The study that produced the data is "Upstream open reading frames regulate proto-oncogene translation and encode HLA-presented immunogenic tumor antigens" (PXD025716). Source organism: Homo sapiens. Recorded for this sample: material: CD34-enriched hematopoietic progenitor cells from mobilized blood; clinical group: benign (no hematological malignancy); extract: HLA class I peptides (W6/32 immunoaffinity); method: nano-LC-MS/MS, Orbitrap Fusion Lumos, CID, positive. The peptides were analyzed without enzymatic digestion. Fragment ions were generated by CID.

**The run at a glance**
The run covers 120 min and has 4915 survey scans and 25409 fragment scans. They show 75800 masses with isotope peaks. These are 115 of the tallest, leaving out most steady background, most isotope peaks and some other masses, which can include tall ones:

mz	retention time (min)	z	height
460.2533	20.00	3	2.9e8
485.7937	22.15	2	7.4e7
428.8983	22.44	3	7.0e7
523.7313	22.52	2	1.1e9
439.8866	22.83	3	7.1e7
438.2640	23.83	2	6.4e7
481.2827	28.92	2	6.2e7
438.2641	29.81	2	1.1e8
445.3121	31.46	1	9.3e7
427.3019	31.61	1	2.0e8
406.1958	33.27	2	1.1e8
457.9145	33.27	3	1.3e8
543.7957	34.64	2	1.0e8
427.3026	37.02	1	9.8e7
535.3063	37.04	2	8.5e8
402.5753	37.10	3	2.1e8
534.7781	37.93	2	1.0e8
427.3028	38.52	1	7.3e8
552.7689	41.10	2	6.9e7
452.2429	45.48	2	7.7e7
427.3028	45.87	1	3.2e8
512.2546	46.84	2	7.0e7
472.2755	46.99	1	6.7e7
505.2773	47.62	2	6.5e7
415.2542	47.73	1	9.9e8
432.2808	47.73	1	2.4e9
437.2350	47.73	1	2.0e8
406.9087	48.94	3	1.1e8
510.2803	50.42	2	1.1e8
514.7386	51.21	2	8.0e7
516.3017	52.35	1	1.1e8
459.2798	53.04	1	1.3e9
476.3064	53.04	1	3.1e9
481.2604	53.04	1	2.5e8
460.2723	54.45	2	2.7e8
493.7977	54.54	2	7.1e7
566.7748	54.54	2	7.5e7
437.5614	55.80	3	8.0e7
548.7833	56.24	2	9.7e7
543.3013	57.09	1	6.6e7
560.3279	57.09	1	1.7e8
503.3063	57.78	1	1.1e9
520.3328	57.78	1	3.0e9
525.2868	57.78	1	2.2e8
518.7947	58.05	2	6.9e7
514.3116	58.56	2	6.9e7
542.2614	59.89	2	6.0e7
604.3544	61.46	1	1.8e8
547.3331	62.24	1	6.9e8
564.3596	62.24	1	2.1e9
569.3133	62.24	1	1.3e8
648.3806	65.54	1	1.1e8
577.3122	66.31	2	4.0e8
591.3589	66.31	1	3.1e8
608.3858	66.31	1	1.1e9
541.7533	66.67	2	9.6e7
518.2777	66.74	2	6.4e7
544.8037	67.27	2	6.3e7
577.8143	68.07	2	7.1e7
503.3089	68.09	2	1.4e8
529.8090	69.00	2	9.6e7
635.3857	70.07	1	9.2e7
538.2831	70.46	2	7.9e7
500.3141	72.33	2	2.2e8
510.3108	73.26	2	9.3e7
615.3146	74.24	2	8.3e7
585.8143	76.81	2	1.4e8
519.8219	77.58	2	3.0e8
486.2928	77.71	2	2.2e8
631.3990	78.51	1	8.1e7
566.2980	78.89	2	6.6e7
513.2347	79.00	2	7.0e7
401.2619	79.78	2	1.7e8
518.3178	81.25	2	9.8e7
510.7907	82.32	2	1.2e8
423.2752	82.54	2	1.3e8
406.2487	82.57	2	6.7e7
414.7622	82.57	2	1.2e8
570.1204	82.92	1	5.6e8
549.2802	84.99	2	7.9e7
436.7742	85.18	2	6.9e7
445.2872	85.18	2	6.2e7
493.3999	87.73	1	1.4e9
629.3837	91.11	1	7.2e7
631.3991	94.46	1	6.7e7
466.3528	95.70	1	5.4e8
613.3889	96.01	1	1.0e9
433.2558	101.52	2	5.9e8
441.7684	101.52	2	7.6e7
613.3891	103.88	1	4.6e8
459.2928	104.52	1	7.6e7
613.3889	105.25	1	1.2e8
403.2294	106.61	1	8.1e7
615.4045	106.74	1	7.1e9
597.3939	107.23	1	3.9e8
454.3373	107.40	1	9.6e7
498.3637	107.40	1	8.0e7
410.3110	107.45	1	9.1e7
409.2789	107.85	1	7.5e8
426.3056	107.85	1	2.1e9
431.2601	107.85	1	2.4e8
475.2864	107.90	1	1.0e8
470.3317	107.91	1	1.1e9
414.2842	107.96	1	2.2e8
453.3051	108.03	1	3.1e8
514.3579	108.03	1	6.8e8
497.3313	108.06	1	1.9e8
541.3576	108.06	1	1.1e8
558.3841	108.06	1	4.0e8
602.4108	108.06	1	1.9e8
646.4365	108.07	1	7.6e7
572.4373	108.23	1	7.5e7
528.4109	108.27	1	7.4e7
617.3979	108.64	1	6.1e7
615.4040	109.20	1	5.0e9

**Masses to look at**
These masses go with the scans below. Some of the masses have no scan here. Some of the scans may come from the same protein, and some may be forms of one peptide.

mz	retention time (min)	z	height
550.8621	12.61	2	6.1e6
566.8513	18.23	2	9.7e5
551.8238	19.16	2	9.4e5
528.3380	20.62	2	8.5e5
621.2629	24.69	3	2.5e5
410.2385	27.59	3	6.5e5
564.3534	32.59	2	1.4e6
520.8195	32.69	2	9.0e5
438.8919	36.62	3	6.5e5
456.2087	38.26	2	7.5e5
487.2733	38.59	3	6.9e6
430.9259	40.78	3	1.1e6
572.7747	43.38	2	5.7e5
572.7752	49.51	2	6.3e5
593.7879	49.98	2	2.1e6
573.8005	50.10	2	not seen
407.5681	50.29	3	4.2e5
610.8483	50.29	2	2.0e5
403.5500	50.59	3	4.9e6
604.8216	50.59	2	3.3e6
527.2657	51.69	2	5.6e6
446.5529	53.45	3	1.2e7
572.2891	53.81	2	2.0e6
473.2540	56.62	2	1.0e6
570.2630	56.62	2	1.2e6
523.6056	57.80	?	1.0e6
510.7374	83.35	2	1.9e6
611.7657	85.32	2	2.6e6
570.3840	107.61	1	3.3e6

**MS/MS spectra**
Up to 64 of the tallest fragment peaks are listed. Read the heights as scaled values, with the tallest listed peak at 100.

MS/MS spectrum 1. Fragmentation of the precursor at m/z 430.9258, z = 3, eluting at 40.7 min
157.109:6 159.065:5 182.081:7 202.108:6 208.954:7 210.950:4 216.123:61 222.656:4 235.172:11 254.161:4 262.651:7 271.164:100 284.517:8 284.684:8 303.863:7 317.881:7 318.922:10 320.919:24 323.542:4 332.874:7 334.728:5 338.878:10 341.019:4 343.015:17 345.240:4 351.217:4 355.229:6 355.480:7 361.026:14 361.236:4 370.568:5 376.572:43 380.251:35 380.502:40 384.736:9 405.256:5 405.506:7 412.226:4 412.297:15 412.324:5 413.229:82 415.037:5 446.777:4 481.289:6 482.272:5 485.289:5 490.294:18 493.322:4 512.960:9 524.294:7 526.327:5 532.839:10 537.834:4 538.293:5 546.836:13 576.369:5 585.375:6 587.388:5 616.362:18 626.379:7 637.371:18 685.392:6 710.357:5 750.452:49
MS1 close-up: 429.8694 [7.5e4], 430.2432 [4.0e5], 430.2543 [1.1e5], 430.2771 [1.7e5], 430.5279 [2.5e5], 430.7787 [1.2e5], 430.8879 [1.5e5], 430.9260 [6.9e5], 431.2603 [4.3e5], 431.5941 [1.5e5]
Ions assigned: 157.109 b2++; 182.081 y1; 262.651 b4-NH3++; 271.164 b4++; 446.777 b7-NH3++; 490.294 b8-NH3++; 524.294 b4-NH3; 546.836 b9-NH3++; 637.371 y5; 750.452 y6
Rank 1: RRLDIVRSLY [very strong, 99%]

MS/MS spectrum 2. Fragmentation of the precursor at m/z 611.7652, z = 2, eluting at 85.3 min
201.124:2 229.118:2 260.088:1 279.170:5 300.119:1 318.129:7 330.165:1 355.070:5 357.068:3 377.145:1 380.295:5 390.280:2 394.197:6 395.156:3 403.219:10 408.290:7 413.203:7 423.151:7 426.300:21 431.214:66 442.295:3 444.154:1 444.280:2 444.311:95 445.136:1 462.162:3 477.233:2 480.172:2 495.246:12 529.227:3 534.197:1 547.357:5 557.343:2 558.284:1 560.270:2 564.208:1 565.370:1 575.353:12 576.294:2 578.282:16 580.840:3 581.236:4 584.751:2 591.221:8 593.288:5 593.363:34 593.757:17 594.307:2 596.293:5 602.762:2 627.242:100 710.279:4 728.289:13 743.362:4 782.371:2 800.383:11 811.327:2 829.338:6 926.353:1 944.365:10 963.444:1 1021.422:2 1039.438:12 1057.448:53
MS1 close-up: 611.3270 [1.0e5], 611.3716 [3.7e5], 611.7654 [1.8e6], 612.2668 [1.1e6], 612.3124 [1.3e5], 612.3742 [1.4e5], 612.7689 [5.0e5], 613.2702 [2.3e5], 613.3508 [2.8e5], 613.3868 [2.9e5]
Ions assigned: 201.124 internal DL-CO; 229.118 internal DL; 260.088 b3; 279.170 y2; 300.119 internal TTD-H2O; 318.129 internal TTD; 330.165 internal TDL; 394.197 y3; 395.156 a4; 423.151 b4; 431.214 internal TTDL; 462.162 b5-H2O; 477.233 y4-H2O; 480.172 b5; 495.246 y4; 578.282 y5-H2O; 596.293 y5; 602.762 p-H2O++; 627.242 b6; 710.279 b7-H2O; 728.289 b7; 743.362 y6; 782.371 y7-H2O; 800.383 y7; 811.327 b8-H2O; 829.338 b8; 926.353 b9-H2O; 944.365 b9; 963.444 y8; 1039.438 b10-H2O; 1057.448 b10
Rank 1: SDGYGFTTDLF [very strong, 99%]

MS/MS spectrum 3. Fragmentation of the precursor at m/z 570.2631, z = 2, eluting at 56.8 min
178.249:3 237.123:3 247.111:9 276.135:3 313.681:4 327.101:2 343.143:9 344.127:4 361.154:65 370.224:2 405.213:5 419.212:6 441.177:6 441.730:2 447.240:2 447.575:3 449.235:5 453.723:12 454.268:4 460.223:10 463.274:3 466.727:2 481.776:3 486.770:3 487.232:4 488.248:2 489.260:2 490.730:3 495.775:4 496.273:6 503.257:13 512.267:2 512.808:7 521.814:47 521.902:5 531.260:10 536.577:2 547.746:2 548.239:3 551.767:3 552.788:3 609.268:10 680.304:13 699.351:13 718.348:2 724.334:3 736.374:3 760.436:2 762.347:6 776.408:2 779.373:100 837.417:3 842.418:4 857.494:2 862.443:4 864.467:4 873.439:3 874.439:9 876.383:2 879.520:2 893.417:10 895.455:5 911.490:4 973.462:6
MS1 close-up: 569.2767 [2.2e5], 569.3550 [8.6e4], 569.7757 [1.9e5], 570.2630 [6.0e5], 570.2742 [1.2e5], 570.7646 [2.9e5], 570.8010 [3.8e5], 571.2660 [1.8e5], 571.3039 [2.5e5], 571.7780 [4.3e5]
Ions assigned: 247.111 y2; 343.143 y3-H2O; 344.127 y3-NH3; 361.154 y3; 441.177 b3; 460.223 y4; 531.260 y5; 609.268 b5; 680.304 b6; 699.351 y7; 762.347 b7-NH3; 779.373 b7; 876.383 b8-NH3; 893.417 b8
Rank 1: YYNPAAVNPM [very strong, 99%]

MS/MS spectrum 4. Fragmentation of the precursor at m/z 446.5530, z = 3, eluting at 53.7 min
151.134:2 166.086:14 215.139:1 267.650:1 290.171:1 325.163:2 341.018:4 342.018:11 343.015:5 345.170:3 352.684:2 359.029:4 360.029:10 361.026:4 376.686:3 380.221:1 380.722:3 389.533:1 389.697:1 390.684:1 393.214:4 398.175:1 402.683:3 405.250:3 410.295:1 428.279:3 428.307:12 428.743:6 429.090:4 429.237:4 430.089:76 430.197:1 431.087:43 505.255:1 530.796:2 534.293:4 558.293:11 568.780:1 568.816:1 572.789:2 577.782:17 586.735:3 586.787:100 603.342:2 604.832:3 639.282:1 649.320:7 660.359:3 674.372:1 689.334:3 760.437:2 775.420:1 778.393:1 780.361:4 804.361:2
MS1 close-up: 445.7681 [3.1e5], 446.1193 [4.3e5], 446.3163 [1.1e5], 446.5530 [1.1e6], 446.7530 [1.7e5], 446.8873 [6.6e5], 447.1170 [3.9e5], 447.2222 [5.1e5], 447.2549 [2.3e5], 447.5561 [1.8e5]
Ions assigned: 166.086 y1; 267.650 b4++; 325.163 b5++; 345.170 y5++; 390.684 b6++; 393.214 internal KTY; 402.683 y6++; 405.250 b3; 430.197 y3; 505.255 b8++; 534.293 b4; 558.293 y4; 577.782 b9-H2O++; 586.787 b9++; 649.320 b5; 689.334 y5; 780.361 b6; 804.361 y6
Rank 1: KYLEDMKTYF [very strong, 99%]

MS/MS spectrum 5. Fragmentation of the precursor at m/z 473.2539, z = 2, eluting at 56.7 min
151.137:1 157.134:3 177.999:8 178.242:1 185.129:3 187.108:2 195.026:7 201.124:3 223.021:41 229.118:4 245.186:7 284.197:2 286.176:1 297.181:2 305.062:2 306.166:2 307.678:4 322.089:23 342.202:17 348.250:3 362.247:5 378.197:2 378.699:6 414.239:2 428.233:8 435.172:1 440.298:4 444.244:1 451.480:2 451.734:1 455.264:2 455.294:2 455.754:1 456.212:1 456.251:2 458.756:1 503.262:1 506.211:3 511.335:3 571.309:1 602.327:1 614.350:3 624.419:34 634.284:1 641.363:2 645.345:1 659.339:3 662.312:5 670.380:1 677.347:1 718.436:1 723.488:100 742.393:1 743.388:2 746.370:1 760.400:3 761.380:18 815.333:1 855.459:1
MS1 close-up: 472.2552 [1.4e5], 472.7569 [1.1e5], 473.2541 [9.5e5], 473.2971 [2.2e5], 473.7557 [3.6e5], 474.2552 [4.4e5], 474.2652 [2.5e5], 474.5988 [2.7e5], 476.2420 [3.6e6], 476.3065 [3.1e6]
Ions assigned: 157.134 a2; 185.129 b2; 187.108 y2-H2O; 284.197 b3; 440.298 b4; 506.211 y5; 662.312 y6; 761.380 y7
Rank 1: AIVREGDSV [weak, 50%]

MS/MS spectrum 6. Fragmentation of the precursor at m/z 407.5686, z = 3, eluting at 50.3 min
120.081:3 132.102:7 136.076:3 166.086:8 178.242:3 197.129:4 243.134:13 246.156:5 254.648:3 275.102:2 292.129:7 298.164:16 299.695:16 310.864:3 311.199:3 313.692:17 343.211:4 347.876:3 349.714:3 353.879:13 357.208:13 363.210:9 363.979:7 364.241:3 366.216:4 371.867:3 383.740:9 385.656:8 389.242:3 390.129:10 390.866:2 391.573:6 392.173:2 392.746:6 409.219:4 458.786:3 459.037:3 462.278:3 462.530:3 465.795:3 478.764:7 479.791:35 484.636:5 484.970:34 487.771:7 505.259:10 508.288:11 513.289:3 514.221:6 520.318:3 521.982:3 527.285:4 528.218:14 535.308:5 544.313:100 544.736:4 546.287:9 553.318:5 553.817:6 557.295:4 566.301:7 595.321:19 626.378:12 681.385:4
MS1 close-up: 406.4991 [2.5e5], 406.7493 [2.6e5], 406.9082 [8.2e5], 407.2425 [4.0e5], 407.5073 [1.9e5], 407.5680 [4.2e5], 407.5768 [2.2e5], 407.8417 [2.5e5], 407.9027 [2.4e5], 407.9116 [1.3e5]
Ions assigned: 136.076 imm Y; 254.648 y4++; 298.164 y5++; 313.692 b5++; 357.208 b6++; 409.219 y3; 508.288 y4; 513.289 b4; 595.321 y5; 626.378 b5
Rank 1: GRLWISVARY [very strong, 99%]

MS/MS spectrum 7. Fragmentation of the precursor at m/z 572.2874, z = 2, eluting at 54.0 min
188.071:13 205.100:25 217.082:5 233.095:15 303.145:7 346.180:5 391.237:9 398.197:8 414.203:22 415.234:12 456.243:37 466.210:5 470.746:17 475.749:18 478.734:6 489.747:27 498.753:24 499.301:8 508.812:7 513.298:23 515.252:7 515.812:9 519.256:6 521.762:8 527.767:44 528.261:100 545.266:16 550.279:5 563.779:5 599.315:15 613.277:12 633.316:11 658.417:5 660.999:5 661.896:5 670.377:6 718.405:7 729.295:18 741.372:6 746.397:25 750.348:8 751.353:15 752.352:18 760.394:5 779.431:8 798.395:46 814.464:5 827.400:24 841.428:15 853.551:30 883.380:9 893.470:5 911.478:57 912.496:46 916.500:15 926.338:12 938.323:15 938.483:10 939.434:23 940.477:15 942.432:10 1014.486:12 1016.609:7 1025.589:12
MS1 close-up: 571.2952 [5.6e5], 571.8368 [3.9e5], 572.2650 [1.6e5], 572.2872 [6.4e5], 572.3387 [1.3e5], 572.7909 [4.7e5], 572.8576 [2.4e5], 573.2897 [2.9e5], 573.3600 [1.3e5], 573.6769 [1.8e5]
Ions assigned: 205.100 a2; 233.095 b2; 303.145 y2; 346.180 b3; 456.243 y7++; 466.210 y3; 489.747 b8++; 521.762 y8++; 563.779 p-NH3++; 613.277 y4; 741.372 y5; 798.395 y6; 841.428 b7; 911.478 y7
Rank 1: TMLGKFYHF [very strong, 99%]
Probable co-eluting peptide: ILEEGKEILV [z=2] - 658.417 y6; 670.377 b6; 916.500 y8; 1025.589 b9

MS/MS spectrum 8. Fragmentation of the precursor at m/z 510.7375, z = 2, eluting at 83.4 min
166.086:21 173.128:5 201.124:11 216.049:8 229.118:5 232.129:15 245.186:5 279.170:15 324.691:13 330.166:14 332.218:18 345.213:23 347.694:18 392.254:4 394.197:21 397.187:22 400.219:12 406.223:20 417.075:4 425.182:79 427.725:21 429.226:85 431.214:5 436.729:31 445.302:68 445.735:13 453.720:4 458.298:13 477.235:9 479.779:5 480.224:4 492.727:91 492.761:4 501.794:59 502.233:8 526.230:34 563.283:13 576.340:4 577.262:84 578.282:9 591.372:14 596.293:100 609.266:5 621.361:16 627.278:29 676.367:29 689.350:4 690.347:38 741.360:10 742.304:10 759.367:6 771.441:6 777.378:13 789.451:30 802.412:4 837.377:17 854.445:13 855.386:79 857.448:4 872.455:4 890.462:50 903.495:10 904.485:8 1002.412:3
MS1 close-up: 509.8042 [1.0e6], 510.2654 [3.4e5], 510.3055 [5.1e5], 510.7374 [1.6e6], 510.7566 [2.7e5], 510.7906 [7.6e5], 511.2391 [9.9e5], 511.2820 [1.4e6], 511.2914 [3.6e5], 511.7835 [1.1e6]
Compared with scan 2, the neutral mass is about 202.06 Da lighter. The peaks in common include scan 2's y2, y3 and y5. Moved by the same mass: scan 2's b6 to 425.182 (b4 here), b7 to 526.230 (b5 here), b8 to 627.278 (b6 here), b9 to 742.304 (b7 here), b10 to 855.386 (b8 here).
Ions assigned: 166.086 y1; 279.170 y2; 330.166 internal TDL; 394.197 y3; 397.187 a4; 425.182 b4; 431.214 internal TTDL; 477.235 y4-H2O; 526.230 b5; 578.282 y5-H2O; 596.293 y5; 609.266 b6-H2O; 627.278 b6; 742.304 b7; 837.377 b8-H2O; 855.386 b8
Rank 1: GYGFTTDLF [very strong, 99%]
Probable co-eluting peptide: SLAQYLINV [z=2] - 201.124 b2; 232.129 y2; 345.213 y3; 400.219 b4; 458.298 y4; 563.283 b5; 621.361 y5; 676.367 b6; 789.451 b7; 903.495 b8

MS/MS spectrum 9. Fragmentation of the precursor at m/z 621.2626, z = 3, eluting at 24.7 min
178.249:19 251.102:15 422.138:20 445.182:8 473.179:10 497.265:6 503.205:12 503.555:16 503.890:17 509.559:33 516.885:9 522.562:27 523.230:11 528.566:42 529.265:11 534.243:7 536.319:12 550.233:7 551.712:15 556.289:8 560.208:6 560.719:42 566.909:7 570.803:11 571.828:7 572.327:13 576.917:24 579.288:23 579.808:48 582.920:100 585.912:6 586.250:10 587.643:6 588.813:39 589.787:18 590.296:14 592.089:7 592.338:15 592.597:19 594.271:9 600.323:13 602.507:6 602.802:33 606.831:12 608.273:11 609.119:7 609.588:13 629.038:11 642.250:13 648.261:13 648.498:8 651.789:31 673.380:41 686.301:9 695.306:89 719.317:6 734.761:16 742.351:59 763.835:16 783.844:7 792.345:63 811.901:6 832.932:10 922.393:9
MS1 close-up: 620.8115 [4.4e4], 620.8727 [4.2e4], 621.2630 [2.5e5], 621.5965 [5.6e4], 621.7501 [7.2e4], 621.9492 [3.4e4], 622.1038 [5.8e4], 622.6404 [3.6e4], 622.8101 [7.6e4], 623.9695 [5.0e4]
Ions assigned: 251.102 a2; 445.182 a4; 473.179 b4; 503.205 b9++; 509.559 y13+++; 528.566 y14+++; 551.712 b10-H2O++; 560.208 b5; 560.719 b10++; 579.288 y5; 582.920 y15+++; 608.273 y10++; 642.250 b11++; 651.789 y11++; 686.301 y12-H2O++; 695.306 y12++; 742.351 y6; 763.835 y13++; 792.345 y14++
Rank 1: DYGHSSSRDDYPSRGY [very strong, 99%]

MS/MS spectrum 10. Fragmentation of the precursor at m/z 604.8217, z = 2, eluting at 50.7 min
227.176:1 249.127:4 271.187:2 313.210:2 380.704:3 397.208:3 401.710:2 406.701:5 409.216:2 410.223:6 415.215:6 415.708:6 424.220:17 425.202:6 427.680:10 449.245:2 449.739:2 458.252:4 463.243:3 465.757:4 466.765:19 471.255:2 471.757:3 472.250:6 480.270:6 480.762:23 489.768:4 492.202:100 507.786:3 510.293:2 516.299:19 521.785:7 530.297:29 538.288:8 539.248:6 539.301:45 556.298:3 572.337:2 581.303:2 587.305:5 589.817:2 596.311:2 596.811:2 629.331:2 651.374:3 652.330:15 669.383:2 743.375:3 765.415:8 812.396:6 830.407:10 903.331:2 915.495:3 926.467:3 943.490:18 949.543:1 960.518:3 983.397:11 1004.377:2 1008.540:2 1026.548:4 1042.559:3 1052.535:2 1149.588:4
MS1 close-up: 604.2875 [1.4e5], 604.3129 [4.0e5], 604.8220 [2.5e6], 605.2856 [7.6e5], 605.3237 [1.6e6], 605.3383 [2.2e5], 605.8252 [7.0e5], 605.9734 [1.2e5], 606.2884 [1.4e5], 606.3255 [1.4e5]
Ions assigned: 249.127 y2; 313.210 b2; 380.704 b5++; 415.215 b6-H2O++; 415.708 b6-NH3++; 424.220 b6++; 449.245 y4; 471.757 b7-H2O++; 472.250 b7-NH3++; 480.762 b7++; 521.785 b8-NH3++; 530.297 b8++; 596.311 p-NH3++; 596.811 p-NH3++ isotope; 629.331 b4-NH3; 743.375 b5-NH3; 830.407 b6-NH3; 943.490 b7-NH3; 960.518 b7; 1042.559 b8-NH3; 1052.535 y8
Rank 1: RRFWNSIVM [very strong, 99%]
Probable co-eluting peptide: EEALILDNKY [z=2] - 539.248 y4; 556.298 b5; 652.330 y5; 669.383 b6; 765.415 y6; 1026.548 b9

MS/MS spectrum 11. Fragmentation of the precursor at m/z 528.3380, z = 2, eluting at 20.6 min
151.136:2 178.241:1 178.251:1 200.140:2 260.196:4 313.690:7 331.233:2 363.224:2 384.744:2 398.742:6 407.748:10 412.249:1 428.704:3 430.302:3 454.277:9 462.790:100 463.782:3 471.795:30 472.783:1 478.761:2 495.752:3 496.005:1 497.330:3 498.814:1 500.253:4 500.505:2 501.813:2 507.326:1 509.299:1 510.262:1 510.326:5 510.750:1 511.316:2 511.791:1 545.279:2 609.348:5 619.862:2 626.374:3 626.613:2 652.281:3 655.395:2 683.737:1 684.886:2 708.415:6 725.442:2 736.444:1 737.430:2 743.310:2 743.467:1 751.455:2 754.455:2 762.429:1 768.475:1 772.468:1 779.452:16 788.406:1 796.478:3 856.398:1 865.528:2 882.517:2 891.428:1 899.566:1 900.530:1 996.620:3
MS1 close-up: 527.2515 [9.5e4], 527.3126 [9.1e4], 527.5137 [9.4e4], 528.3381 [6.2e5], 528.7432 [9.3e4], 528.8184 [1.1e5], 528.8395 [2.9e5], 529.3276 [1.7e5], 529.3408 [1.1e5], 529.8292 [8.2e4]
Ions assigned: 200.140 internal AK; 260.196 y2; 313.690 b5++; 331.233 y3; 363.224 b6++; 398.742 b7++; 430.302 y4; 454.277 b8-NH3++; 462.790 b8++; 497.330 b4; 609.348 b5-NH3; 626.374 b5; 708.415 b6-NH3; 725.442 b6; 743.467 y7; 779.452 b7-NH3; 796.478 b7; 899.566 y8
Rank 1: RRIAEVAKL [very strong, 99%]
Probable co-eluting peptide: RQTGIVLNR [z=2] - 768.475 b7; 772.468 y7; 882.517 b8; 900.530 y8

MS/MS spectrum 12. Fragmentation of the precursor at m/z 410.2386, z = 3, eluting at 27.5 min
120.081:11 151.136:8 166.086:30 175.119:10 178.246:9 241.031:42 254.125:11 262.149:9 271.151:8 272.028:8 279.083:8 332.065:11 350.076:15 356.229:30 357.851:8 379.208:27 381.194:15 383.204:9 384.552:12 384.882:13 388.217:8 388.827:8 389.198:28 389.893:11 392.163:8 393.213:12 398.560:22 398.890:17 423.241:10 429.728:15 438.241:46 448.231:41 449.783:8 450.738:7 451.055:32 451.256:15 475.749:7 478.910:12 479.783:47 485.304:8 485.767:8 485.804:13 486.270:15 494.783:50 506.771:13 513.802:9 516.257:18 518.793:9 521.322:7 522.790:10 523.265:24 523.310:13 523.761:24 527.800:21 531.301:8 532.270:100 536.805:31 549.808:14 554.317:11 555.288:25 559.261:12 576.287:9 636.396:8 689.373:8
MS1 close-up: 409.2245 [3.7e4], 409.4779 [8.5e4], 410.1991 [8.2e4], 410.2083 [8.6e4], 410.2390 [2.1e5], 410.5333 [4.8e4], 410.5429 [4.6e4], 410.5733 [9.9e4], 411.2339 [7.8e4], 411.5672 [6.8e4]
Ions assigned: 175.119 y1; 254.125 b2-NH3; 262.149 y2; 271.151 b2; 423.241 y6++; 448.231 y3; 479.783 y7++; 518.793 b8-H2O++; 523.310 b4-NH3; 527.800 b8++; 559.261 y4-NH3; 576.287 y4; 636.396 b5-NH3; 689.373 y5
Rank 1: NRIRLQWSR [very strong, 99%]

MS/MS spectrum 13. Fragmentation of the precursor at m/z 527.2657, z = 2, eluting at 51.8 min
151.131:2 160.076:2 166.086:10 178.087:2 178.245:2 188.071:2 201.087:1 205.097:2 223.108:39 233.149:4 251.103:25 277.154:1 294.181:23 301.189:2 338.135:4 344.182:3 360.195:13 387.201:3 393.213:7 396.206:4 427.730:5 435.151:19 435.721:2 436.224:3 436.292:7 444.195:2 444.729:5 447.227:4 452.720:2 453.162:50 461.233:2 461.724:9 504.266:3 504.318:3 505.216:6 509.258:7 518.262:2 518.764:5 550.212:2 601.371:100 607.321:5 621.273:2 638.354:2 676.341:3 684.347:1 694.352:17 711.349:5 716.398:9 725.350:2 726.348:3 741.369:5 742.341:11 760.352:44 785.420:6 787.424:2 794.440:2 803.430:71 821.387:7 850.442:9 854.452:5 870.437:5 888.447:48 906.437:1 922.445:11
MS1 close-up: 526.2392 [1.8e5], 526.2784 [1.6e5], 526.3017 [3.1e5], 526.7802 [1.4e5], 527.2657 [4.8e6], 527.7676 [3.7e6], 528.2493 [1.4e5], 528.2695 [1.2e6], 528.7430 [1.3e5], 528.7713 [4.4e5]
Ions assigned: 166.086 y1; 223.108 a2; 251.103 b2; 277.154 y2-NH3; 294.181 y2; 301.189 y5++; 338.135 b3; 393.213 y7-H2O++; 435.151 b4-H2O; 435.721 b8-H2O++; 436.292 internal PPLK; 444.729 b8++; 453.162 b4; 504.318 y4; 518.262 p-H2O++; 550.212 b5; 601.371 y5; 716.398 y6; 742.341 b7-H2O; 760.352 b7; 785.420 y7-H2O; 803.430 y7; 870.437 b8-H2O; 888.447 b8
Rank 1: SYSDPPLKF [very strong, 99%]

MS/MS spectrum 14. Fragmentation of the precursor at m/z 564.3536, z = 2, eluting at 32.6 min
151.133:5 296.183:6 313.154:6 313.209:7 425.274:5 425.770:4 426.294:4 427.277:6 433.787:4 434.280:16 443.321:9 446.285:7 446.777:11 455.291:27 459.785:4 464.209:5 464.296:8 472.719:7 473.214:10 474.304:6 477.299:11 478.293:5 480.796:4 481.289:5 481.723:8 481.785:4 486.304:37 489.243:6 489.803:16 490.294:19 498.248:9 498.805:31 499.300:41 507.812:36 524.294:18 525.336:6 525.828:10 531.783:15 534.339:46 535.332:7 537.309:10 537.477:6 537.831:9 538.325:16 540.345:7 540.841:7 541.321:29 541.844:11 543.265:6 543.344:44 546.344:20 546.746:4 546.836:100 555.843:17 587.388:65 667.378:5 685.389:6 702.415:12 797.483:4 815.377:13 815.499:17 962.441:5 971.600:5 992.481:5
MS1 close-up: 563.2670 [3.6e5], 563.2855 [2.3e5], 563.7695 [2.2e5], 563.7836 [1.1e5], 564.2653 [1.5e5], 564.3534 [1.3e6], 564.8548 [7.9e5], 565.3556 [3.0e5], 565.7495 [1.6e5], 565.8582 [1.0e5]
Ions assigned: 296.183 b2-NH3; 313.209 b2; 426.294 b3; 446.285 b7-H2O++; 446.777 b7-NH3++; 455.291 b7++; 474.304 y4; 477.299 y8-H2O++; 486.304 y8++; 489.803 b8-H2O++; 490.294 b8-NH3++; 498.805 b8++; 524.294 b4-NH3; 541.321 b4; 555.843 p-NH3++; 587.388 y5; 685.389 y6-NH3; 702.415 y6; 797.483 y7-H2O; 815.499 y7; 971.600 y8
Rank 1: RRLDIVRSL [very strong, 99%]

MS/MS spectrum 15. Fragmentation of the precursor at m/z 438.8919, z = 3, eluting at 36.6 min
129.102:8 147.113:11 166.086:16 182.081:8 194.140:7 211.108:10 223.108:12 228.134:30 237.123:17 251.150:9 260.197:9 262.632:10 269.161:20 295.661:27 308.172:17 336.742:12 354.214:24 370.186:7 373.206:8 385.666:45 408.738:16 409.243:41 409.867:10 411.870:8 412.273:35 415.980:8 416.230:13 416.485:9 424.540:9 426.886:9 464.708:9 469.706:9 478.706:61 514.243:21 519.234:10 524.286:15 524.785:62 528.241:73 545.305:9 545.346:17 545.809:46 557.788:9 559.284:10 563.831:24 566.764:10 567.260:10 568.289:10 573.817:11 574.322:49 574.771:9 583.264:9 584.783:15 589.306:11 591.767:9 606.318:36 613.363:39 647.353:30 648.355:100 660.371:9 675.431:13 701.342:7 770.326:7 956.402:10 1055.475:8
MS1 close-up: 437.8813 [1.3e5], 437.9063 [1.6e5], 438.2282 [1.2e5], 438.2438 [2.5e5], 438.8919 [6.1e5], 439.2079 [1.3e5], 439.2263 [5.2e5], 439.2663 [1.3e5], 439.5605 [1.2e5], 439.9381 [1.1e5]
Ions assigned: 129.102 y1-H2O; 147.113 y1; 260.197 y2; 262.632 b4++; 385.666 b6++; 469.706 b7-H2O++; 478.706 b7++; 519.234 b8-H2O++; 528.241 b8++; 545.346 y4; 584.783 b9++; 589.306 y9++; 660.371 y5; 770.326 b6; 956.402 b7; 1055.475 b8
Rank 1: HRTEMDWVLK [very strong, 99%]

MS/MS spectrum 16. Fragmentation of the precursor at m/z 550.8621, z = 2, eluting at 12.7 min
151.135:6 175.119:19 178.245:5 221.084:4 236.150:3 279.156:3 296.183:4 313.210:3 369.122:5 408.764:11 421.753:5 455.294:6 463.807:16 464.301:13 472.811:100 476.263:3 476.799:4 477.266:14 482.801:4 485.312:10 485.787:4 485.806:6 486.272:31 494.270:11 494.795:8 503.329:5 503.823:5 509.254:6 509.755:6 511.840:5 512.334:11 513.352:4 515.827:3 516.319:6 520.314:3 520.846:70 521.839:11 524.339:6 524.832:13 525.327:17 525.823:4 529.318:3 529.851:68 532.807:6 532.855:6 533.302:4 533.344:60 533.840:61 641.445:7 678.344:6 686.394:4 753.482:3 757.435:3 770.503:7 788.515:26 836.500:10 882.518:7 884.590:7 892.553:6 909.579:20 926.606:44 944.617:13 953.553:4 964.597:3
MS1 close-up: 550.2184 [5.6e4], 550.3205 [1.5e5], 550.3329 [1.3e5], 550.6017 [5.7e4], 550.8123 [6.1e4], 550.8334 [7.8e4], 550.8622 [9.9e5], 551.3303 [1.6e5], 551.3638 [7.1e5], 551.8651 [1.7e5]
Ions assigned: 175.119 y1; 296.183 b2-NH3; 313.210 b2; 455.294 b7-NH3++; 463.807 b7++; 464.301 y7-NH3++; 472.811 y7++; 513.352 y4; 641.445 y5; 788.515 y6; 909.579 b7-NH3; 926.606 b7; 944.617 y7
Rank 1: RRFKPIKR [very strong, 99%]

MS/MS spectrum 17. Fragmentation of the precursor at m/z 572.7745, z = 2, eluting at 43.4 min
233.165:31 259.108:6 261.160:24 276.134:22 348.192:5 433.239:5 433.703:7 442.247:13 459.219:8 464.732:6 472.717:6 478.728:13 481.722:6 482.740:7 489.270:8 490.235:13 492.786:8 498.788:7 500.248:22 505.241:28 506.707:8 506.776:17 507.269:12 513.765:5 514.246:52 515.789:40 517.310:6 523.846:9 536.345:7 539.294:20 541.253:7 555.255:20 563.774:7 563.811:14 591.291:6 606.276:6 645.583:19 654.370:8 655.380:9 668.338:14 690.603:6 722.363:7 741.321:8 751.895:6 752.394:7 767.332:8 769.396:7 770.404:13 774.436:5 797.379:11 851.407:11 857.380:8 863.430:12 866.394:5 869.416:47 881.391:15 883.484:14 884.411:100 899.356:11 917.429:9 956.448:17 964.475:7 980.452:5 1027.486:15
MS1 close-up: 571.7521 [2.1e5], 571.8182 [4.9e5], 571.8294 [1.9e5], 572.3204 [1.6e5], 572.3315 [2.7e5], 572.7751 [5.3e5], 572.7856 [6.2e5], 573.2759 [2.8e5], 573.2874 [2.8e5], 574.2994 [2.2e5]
Ions assigned: 259.108 b2-NH3; 276.134 b2; 481.722 b8-NH3++; 490.235 b8++; 563.774 p-H2O++; 722.363 b6; 741.321 y6; 851.407 b7; 869.416 y7; 980.452 y8-NH3
Rank 1: FQKNGFEQF [strong, 90%]
Probable co-eluting peptide: FLSEEGGHVAV [z=2] - 261.160 b2; 348.192 b3; 539.294 y6; 606.276 b5; 668.338 y7; 797.379 y8; 857.380 b8; 884.411 y9; 956.448 b9; 1027.486 b10

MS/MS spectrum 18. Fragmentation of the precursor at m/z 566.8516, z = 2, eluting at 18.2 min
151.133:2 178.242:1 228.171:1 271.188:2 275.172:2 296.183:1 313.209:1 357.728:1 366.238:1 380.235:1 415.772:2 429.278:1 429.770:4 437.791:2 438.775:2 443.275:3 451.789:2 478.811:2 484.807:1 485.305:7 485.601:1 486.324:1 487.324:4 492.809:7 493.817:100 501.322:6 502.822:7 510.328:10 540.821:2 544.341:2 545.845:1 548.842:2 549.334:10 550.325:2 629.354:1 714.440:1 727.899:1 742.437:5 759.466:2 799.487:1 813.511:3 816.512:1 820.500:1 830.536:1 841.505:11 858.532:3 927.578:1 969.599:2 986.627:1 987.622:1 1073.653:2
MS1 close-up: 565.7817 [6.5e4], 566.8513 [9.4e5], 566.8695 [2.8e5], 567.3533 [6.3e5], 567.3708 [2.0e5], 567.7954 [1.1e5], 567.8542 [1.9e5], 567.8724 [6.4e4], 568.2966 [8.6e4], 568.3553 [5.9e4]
Ions assigned: 228.171 internal VK; 275.172 y2; 296.183 b2-NH3; 313.209 b2; 380.235 b6++; 429.770 b7++; 484.807 b8-H2O++; 485.305 b8-NH3++; 487.324 y4; 493.817 b8++; 544.341 y5; 629.354 b5-NH3; 742.437 b6-NH3; 759.466 b6; 820.500 y7; 830.536 a7; 841.505 b7-NH3; 858.532 b7; 969.599 b8-NH3; 986.627 b8; 987.622 b8 isotope
Rank 1: RRYIGIVKQ [very strong, 99%]

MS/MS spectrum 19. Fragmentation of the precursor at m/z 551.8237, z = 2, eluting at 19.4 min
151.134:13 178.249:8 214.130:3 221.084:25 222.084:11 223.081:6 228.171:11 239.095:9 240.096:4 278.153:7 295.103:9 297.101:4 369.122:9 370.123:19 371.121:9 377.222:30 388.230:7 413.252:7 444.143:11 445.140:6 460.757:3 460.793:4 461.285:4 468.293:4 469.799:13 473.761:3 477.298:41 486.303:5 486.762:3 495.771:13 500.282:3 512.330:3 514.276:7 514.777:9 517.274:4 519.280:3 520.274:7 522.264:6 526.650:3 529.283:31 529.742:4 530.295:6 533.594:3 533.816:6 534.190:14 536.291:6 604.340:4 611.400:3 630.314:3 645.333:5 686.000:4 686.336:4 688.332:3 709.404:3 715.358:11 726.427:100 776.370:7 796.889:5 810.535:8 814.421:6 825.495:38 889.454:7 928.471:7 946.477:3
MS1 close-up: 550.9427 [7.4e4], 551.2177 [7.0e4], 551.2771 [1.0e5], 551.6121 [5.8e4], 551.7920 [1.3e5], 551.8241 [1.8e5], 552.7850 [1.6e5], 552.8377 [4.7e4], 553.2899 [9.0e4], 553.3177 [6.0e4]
Ions assigned: 278.153 y2; 377.222 y3; 413.252 b7++; 468.293 b8-H2O++; 477.298 b8++; 512.330 b4; 611.400 b5; 709.404 b6-NH3; 726.427 b6; 825.495 b7
Rank 1: KRVQVDVKM [very strong, 98%]
Probable co-eluting peptide: GRLMQEVNR [z=2] - 214.130 b2; 388.230 y3; 517.274 y4; 645.333 y5; 715.358 b6; 776.370 y6; 814.421 b7; 889.454 y7; 928.471 b8

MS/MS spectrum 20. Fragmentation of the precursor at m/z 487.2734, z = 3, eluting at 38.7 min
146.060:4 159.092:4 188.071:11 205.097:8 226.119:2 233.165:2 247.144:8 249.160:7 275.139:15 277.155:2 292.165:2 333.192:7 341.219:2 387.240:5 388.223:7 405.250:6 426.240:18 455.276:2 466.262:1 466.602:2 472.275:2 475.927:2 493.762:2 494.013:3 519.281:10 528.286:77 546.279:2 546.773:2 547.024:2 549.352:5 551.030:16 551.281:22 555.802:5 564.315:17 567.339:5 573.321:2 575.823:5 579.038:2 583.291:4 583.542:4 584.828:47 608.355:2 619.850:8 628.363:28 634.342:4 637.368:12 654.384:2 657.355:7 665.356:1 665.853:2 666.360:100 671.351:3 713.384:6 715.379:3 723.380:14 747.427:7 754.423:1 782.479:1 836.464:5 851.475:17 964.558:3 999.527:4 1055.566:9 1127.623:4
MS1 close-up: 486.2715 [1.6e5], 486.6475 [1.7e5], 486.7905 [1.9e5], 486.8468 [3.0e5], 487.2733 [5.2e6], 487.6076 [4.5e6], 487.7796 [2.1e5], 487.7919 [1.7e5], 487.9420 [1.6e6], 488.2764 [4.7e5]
Ions assigned: 159.092 imm W; 205.097 y1; 249.160 internal YI-CO; 275.139 b2-NH3; 277.155 internal YI; 292.165 b2; 333.192 y2; 387.240 b3-H2O; 388.223 b3-NH3; 405.250 b3; 519.281 y9-H2O++; 528.286 y9++; 555.802 b10-NH3++; 564.315 b10++; 575.823 y10-H2O++; 584.828 y10++; 608.355 internal PSRGPL; 619.850 b11-NH3++; 628.363 b11++; 657.355 y11-H2O++; 666.360 y11++; 715.379 y6; 1055.566 y9; 1127.623 b10
Rank 1: KYIPSRGPLDKW [very strong, 99%]

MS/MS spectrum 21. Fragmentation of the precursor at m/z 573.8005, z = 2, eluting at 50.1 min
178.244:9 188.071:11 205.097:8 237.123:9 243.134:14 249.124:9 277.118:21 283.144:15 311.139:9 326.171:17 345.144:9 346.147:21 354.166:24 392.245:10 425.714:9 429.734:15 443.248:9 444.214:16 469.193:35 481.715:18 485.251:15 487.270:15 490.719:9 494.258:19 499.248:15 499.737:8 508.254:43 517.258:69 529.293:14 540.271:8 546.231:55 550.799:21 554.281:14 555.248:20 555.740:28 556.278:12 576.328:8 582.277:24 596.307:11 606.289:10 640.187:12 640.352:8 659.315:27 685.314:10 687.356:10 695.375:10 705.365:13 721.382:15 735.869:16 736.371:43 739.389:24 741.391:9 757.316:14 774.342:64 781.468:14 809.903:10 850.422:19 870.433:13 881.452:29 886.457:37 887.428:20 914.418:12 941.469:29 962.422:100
Ions assigned: 243.134 y2-H2O; 499.248 b8-H2O++; 499.737 b8-NH3++; 508.254 b8++; 576.328 b5; 721.382 b6-H2O; 739.389 b6; 886.457 b7
Rank 1: SRFGKYFEI [strong, 90%]

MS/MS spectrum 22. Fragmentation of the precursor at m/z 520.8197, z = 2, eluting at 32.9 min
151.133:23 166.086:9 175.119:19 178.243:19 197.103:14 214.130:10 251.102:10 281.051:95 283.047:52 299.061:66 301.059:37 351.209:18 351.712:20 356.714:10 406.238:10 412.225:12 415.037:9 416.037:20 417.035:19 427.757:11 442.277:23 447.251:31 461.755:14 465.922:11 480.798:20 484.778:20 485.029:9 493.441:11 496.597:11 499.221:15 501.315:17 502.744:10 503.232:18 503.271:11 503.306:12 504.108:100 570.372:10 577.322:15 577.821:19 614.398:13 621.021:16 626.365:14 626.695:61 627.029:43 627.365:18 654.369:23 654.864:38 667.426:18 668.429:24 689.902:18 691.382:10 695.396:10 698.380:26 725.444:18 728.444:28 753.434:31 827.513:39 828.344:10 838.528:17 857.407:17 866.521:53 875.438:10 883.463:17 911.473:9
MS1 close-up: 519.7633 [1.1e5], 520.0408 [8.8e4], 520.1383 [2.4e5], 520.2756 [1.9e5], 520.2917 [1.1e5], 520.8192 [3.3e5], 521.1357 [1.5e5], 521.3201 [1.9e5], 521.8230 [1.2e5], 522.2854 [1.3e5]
Ions assigned: 175.119 y1; 197.103 b2-NH3; 214.130 b2; 501.315 y4; 614.398 y5; 654.369 b6; 725.444 a7; 728.444 y6; 753.434 b7; 827.513 y7; 838.528 a8; 866.521 b8
Rank 1: GRVNLNVLR [very strong, 99%]

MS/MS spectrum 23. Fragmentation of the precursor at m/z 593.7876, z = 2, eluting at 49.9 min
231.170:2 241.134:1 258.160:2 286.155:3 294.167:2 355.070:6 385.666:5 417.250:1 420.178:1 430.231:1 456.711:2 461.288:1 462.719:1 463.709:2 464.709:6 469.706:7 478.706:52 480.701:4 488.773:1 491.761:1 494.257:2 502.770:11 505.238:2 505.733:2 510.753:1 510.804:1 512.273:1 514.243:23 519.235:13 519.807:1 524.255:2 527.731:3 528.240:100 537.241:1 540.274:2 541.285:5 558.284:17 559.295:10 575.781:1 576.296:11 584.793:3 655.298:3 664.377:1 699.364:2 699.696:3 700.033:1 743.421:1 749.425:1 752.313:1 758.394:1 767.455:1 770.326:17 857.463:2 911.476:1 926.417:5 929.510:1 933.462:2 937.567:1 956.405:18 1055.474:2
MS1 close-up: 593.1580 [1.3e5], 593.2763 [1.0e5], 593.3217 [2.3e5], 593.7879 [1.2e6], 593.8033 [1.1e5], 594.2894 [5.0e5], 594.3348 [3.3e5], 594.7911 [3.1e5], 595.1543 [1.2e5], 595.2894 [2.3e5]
Against scan 15, the neutral mass is about 128.09 Da lighter. Recurring here: scan 15's b6, b6++, b7, b7++, b8 and b8++. Moved by the same mass: scan 15's y4 to 417.250 (y3 here).
Ions assigned: 231.170 y2; 258.160 internal WV-CO; 286.155 internal WV; 294.167 b2; 385.666 b6++; 417.250 y3; 469.706 b7-H2O++; 478.706 b7++; 519.235 b8-H2O++; 524.255 b4; 528.240 b8++; 655.298 b5; 752.313 b6-H2O; 770.326 b6; 956.405 b7; 1055.474 b8
Rank 1: HRTEMDWVL [very strong, 99%]

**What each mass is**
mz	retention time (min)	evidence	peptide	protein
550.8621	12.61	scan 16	RRFKPIKR	MYO1F
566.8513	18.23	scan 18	RRYIGIVKQ	HNRNPF
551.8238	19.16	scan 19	KRVQVDVKM	TRIM28
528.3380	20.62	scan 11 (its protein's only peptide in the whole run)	RRIAEVAKL	PAPSS1 (or a close relative) (rests on one peptide)
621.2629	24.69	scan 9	DYGHSSSRDDYPSRGY	RBMX (or a close relative)
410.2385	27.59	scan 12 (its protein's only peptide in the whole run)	NRIRLQWSR	ARFGEF2 (rests on one peptide)
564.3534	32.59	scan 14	RRLDIVRSL	VHL
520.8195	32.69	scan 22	GRVNLNVLR	VPS33A
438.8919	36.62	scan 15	HRTEMDWVLK	HNRNPF
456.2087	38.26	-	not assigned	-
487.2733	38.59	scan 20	KYIPSRGPLDKW	RPL10
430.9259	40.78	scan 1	RRLDIVRSLY	VHL
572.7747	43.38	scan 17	FQKNGFEQF	MYO1F (or a close relative)
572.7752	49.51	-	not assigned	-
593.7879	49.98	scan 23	HRTEMDWVL	HNRNPF
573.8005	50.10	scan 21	SRFGKYFEI	MYO1F (or a close relative)
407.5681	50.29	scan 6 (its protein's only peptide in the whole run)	GRLWISVARY	EFTUD2 (rests on one peptide)
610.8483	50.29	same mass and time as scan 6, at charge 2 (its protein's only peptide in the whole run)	GRLWISVARY	EFTUD2 (rests on one peptide)
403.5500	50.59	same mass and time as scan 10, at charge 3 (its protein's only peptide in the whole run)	RRFWNSIVM	CHCHD7 (rests on one peptide)
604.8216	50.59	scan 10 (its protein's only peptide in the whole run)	RRFWNSIVM	CHCHD7 (rests on one peptide)
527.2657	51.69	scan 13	SYSDPPLKF	HNRNPF
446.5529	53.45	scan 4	KYLEDMKTYF	SERPINB10
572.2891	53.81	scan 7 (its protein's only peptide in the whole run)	TMLGKFYHF	IFT122 (rests on one peptide)
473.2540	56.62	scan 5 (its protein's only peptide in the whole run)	AIVREGDSV (uncertain)	CD22, if the peptide is right (rests on one peptide)
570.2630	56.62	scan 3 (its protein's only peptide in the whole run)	YYNPAAVNPM	RSRC2 (rests on one peptide)
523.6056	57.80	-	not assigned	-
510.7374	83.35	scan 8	GYGFTTDLF	HNRNPF
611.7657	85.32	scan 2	SDGYGFTTDLF	HNRNPF
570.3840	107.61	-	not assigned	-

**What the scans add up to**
- Scans 1 and 14: 2 peptides of von Hippel-Lindau disease tumor suppressor (VHL, P40337). These scans cover residues 176-185 of its 213 residues.
- Scans 2, 8, 13, 15, 18 and 23: 6 peptides of Heterogeneous nuclear ribonucleoprotein F (HNRNPF, P52597). These scans cover residues 89-98, 193-201, 217-225 and 250-260 of its 415 residues.
- Scans 16, 17 and 21: 3 peptides of Unconventional myosin-If (MYO1F, O00160). These scans cover residues 166-174, 393-401 and 773-780 of its 1098 residues. 2 of the peptides could also come from a close relative.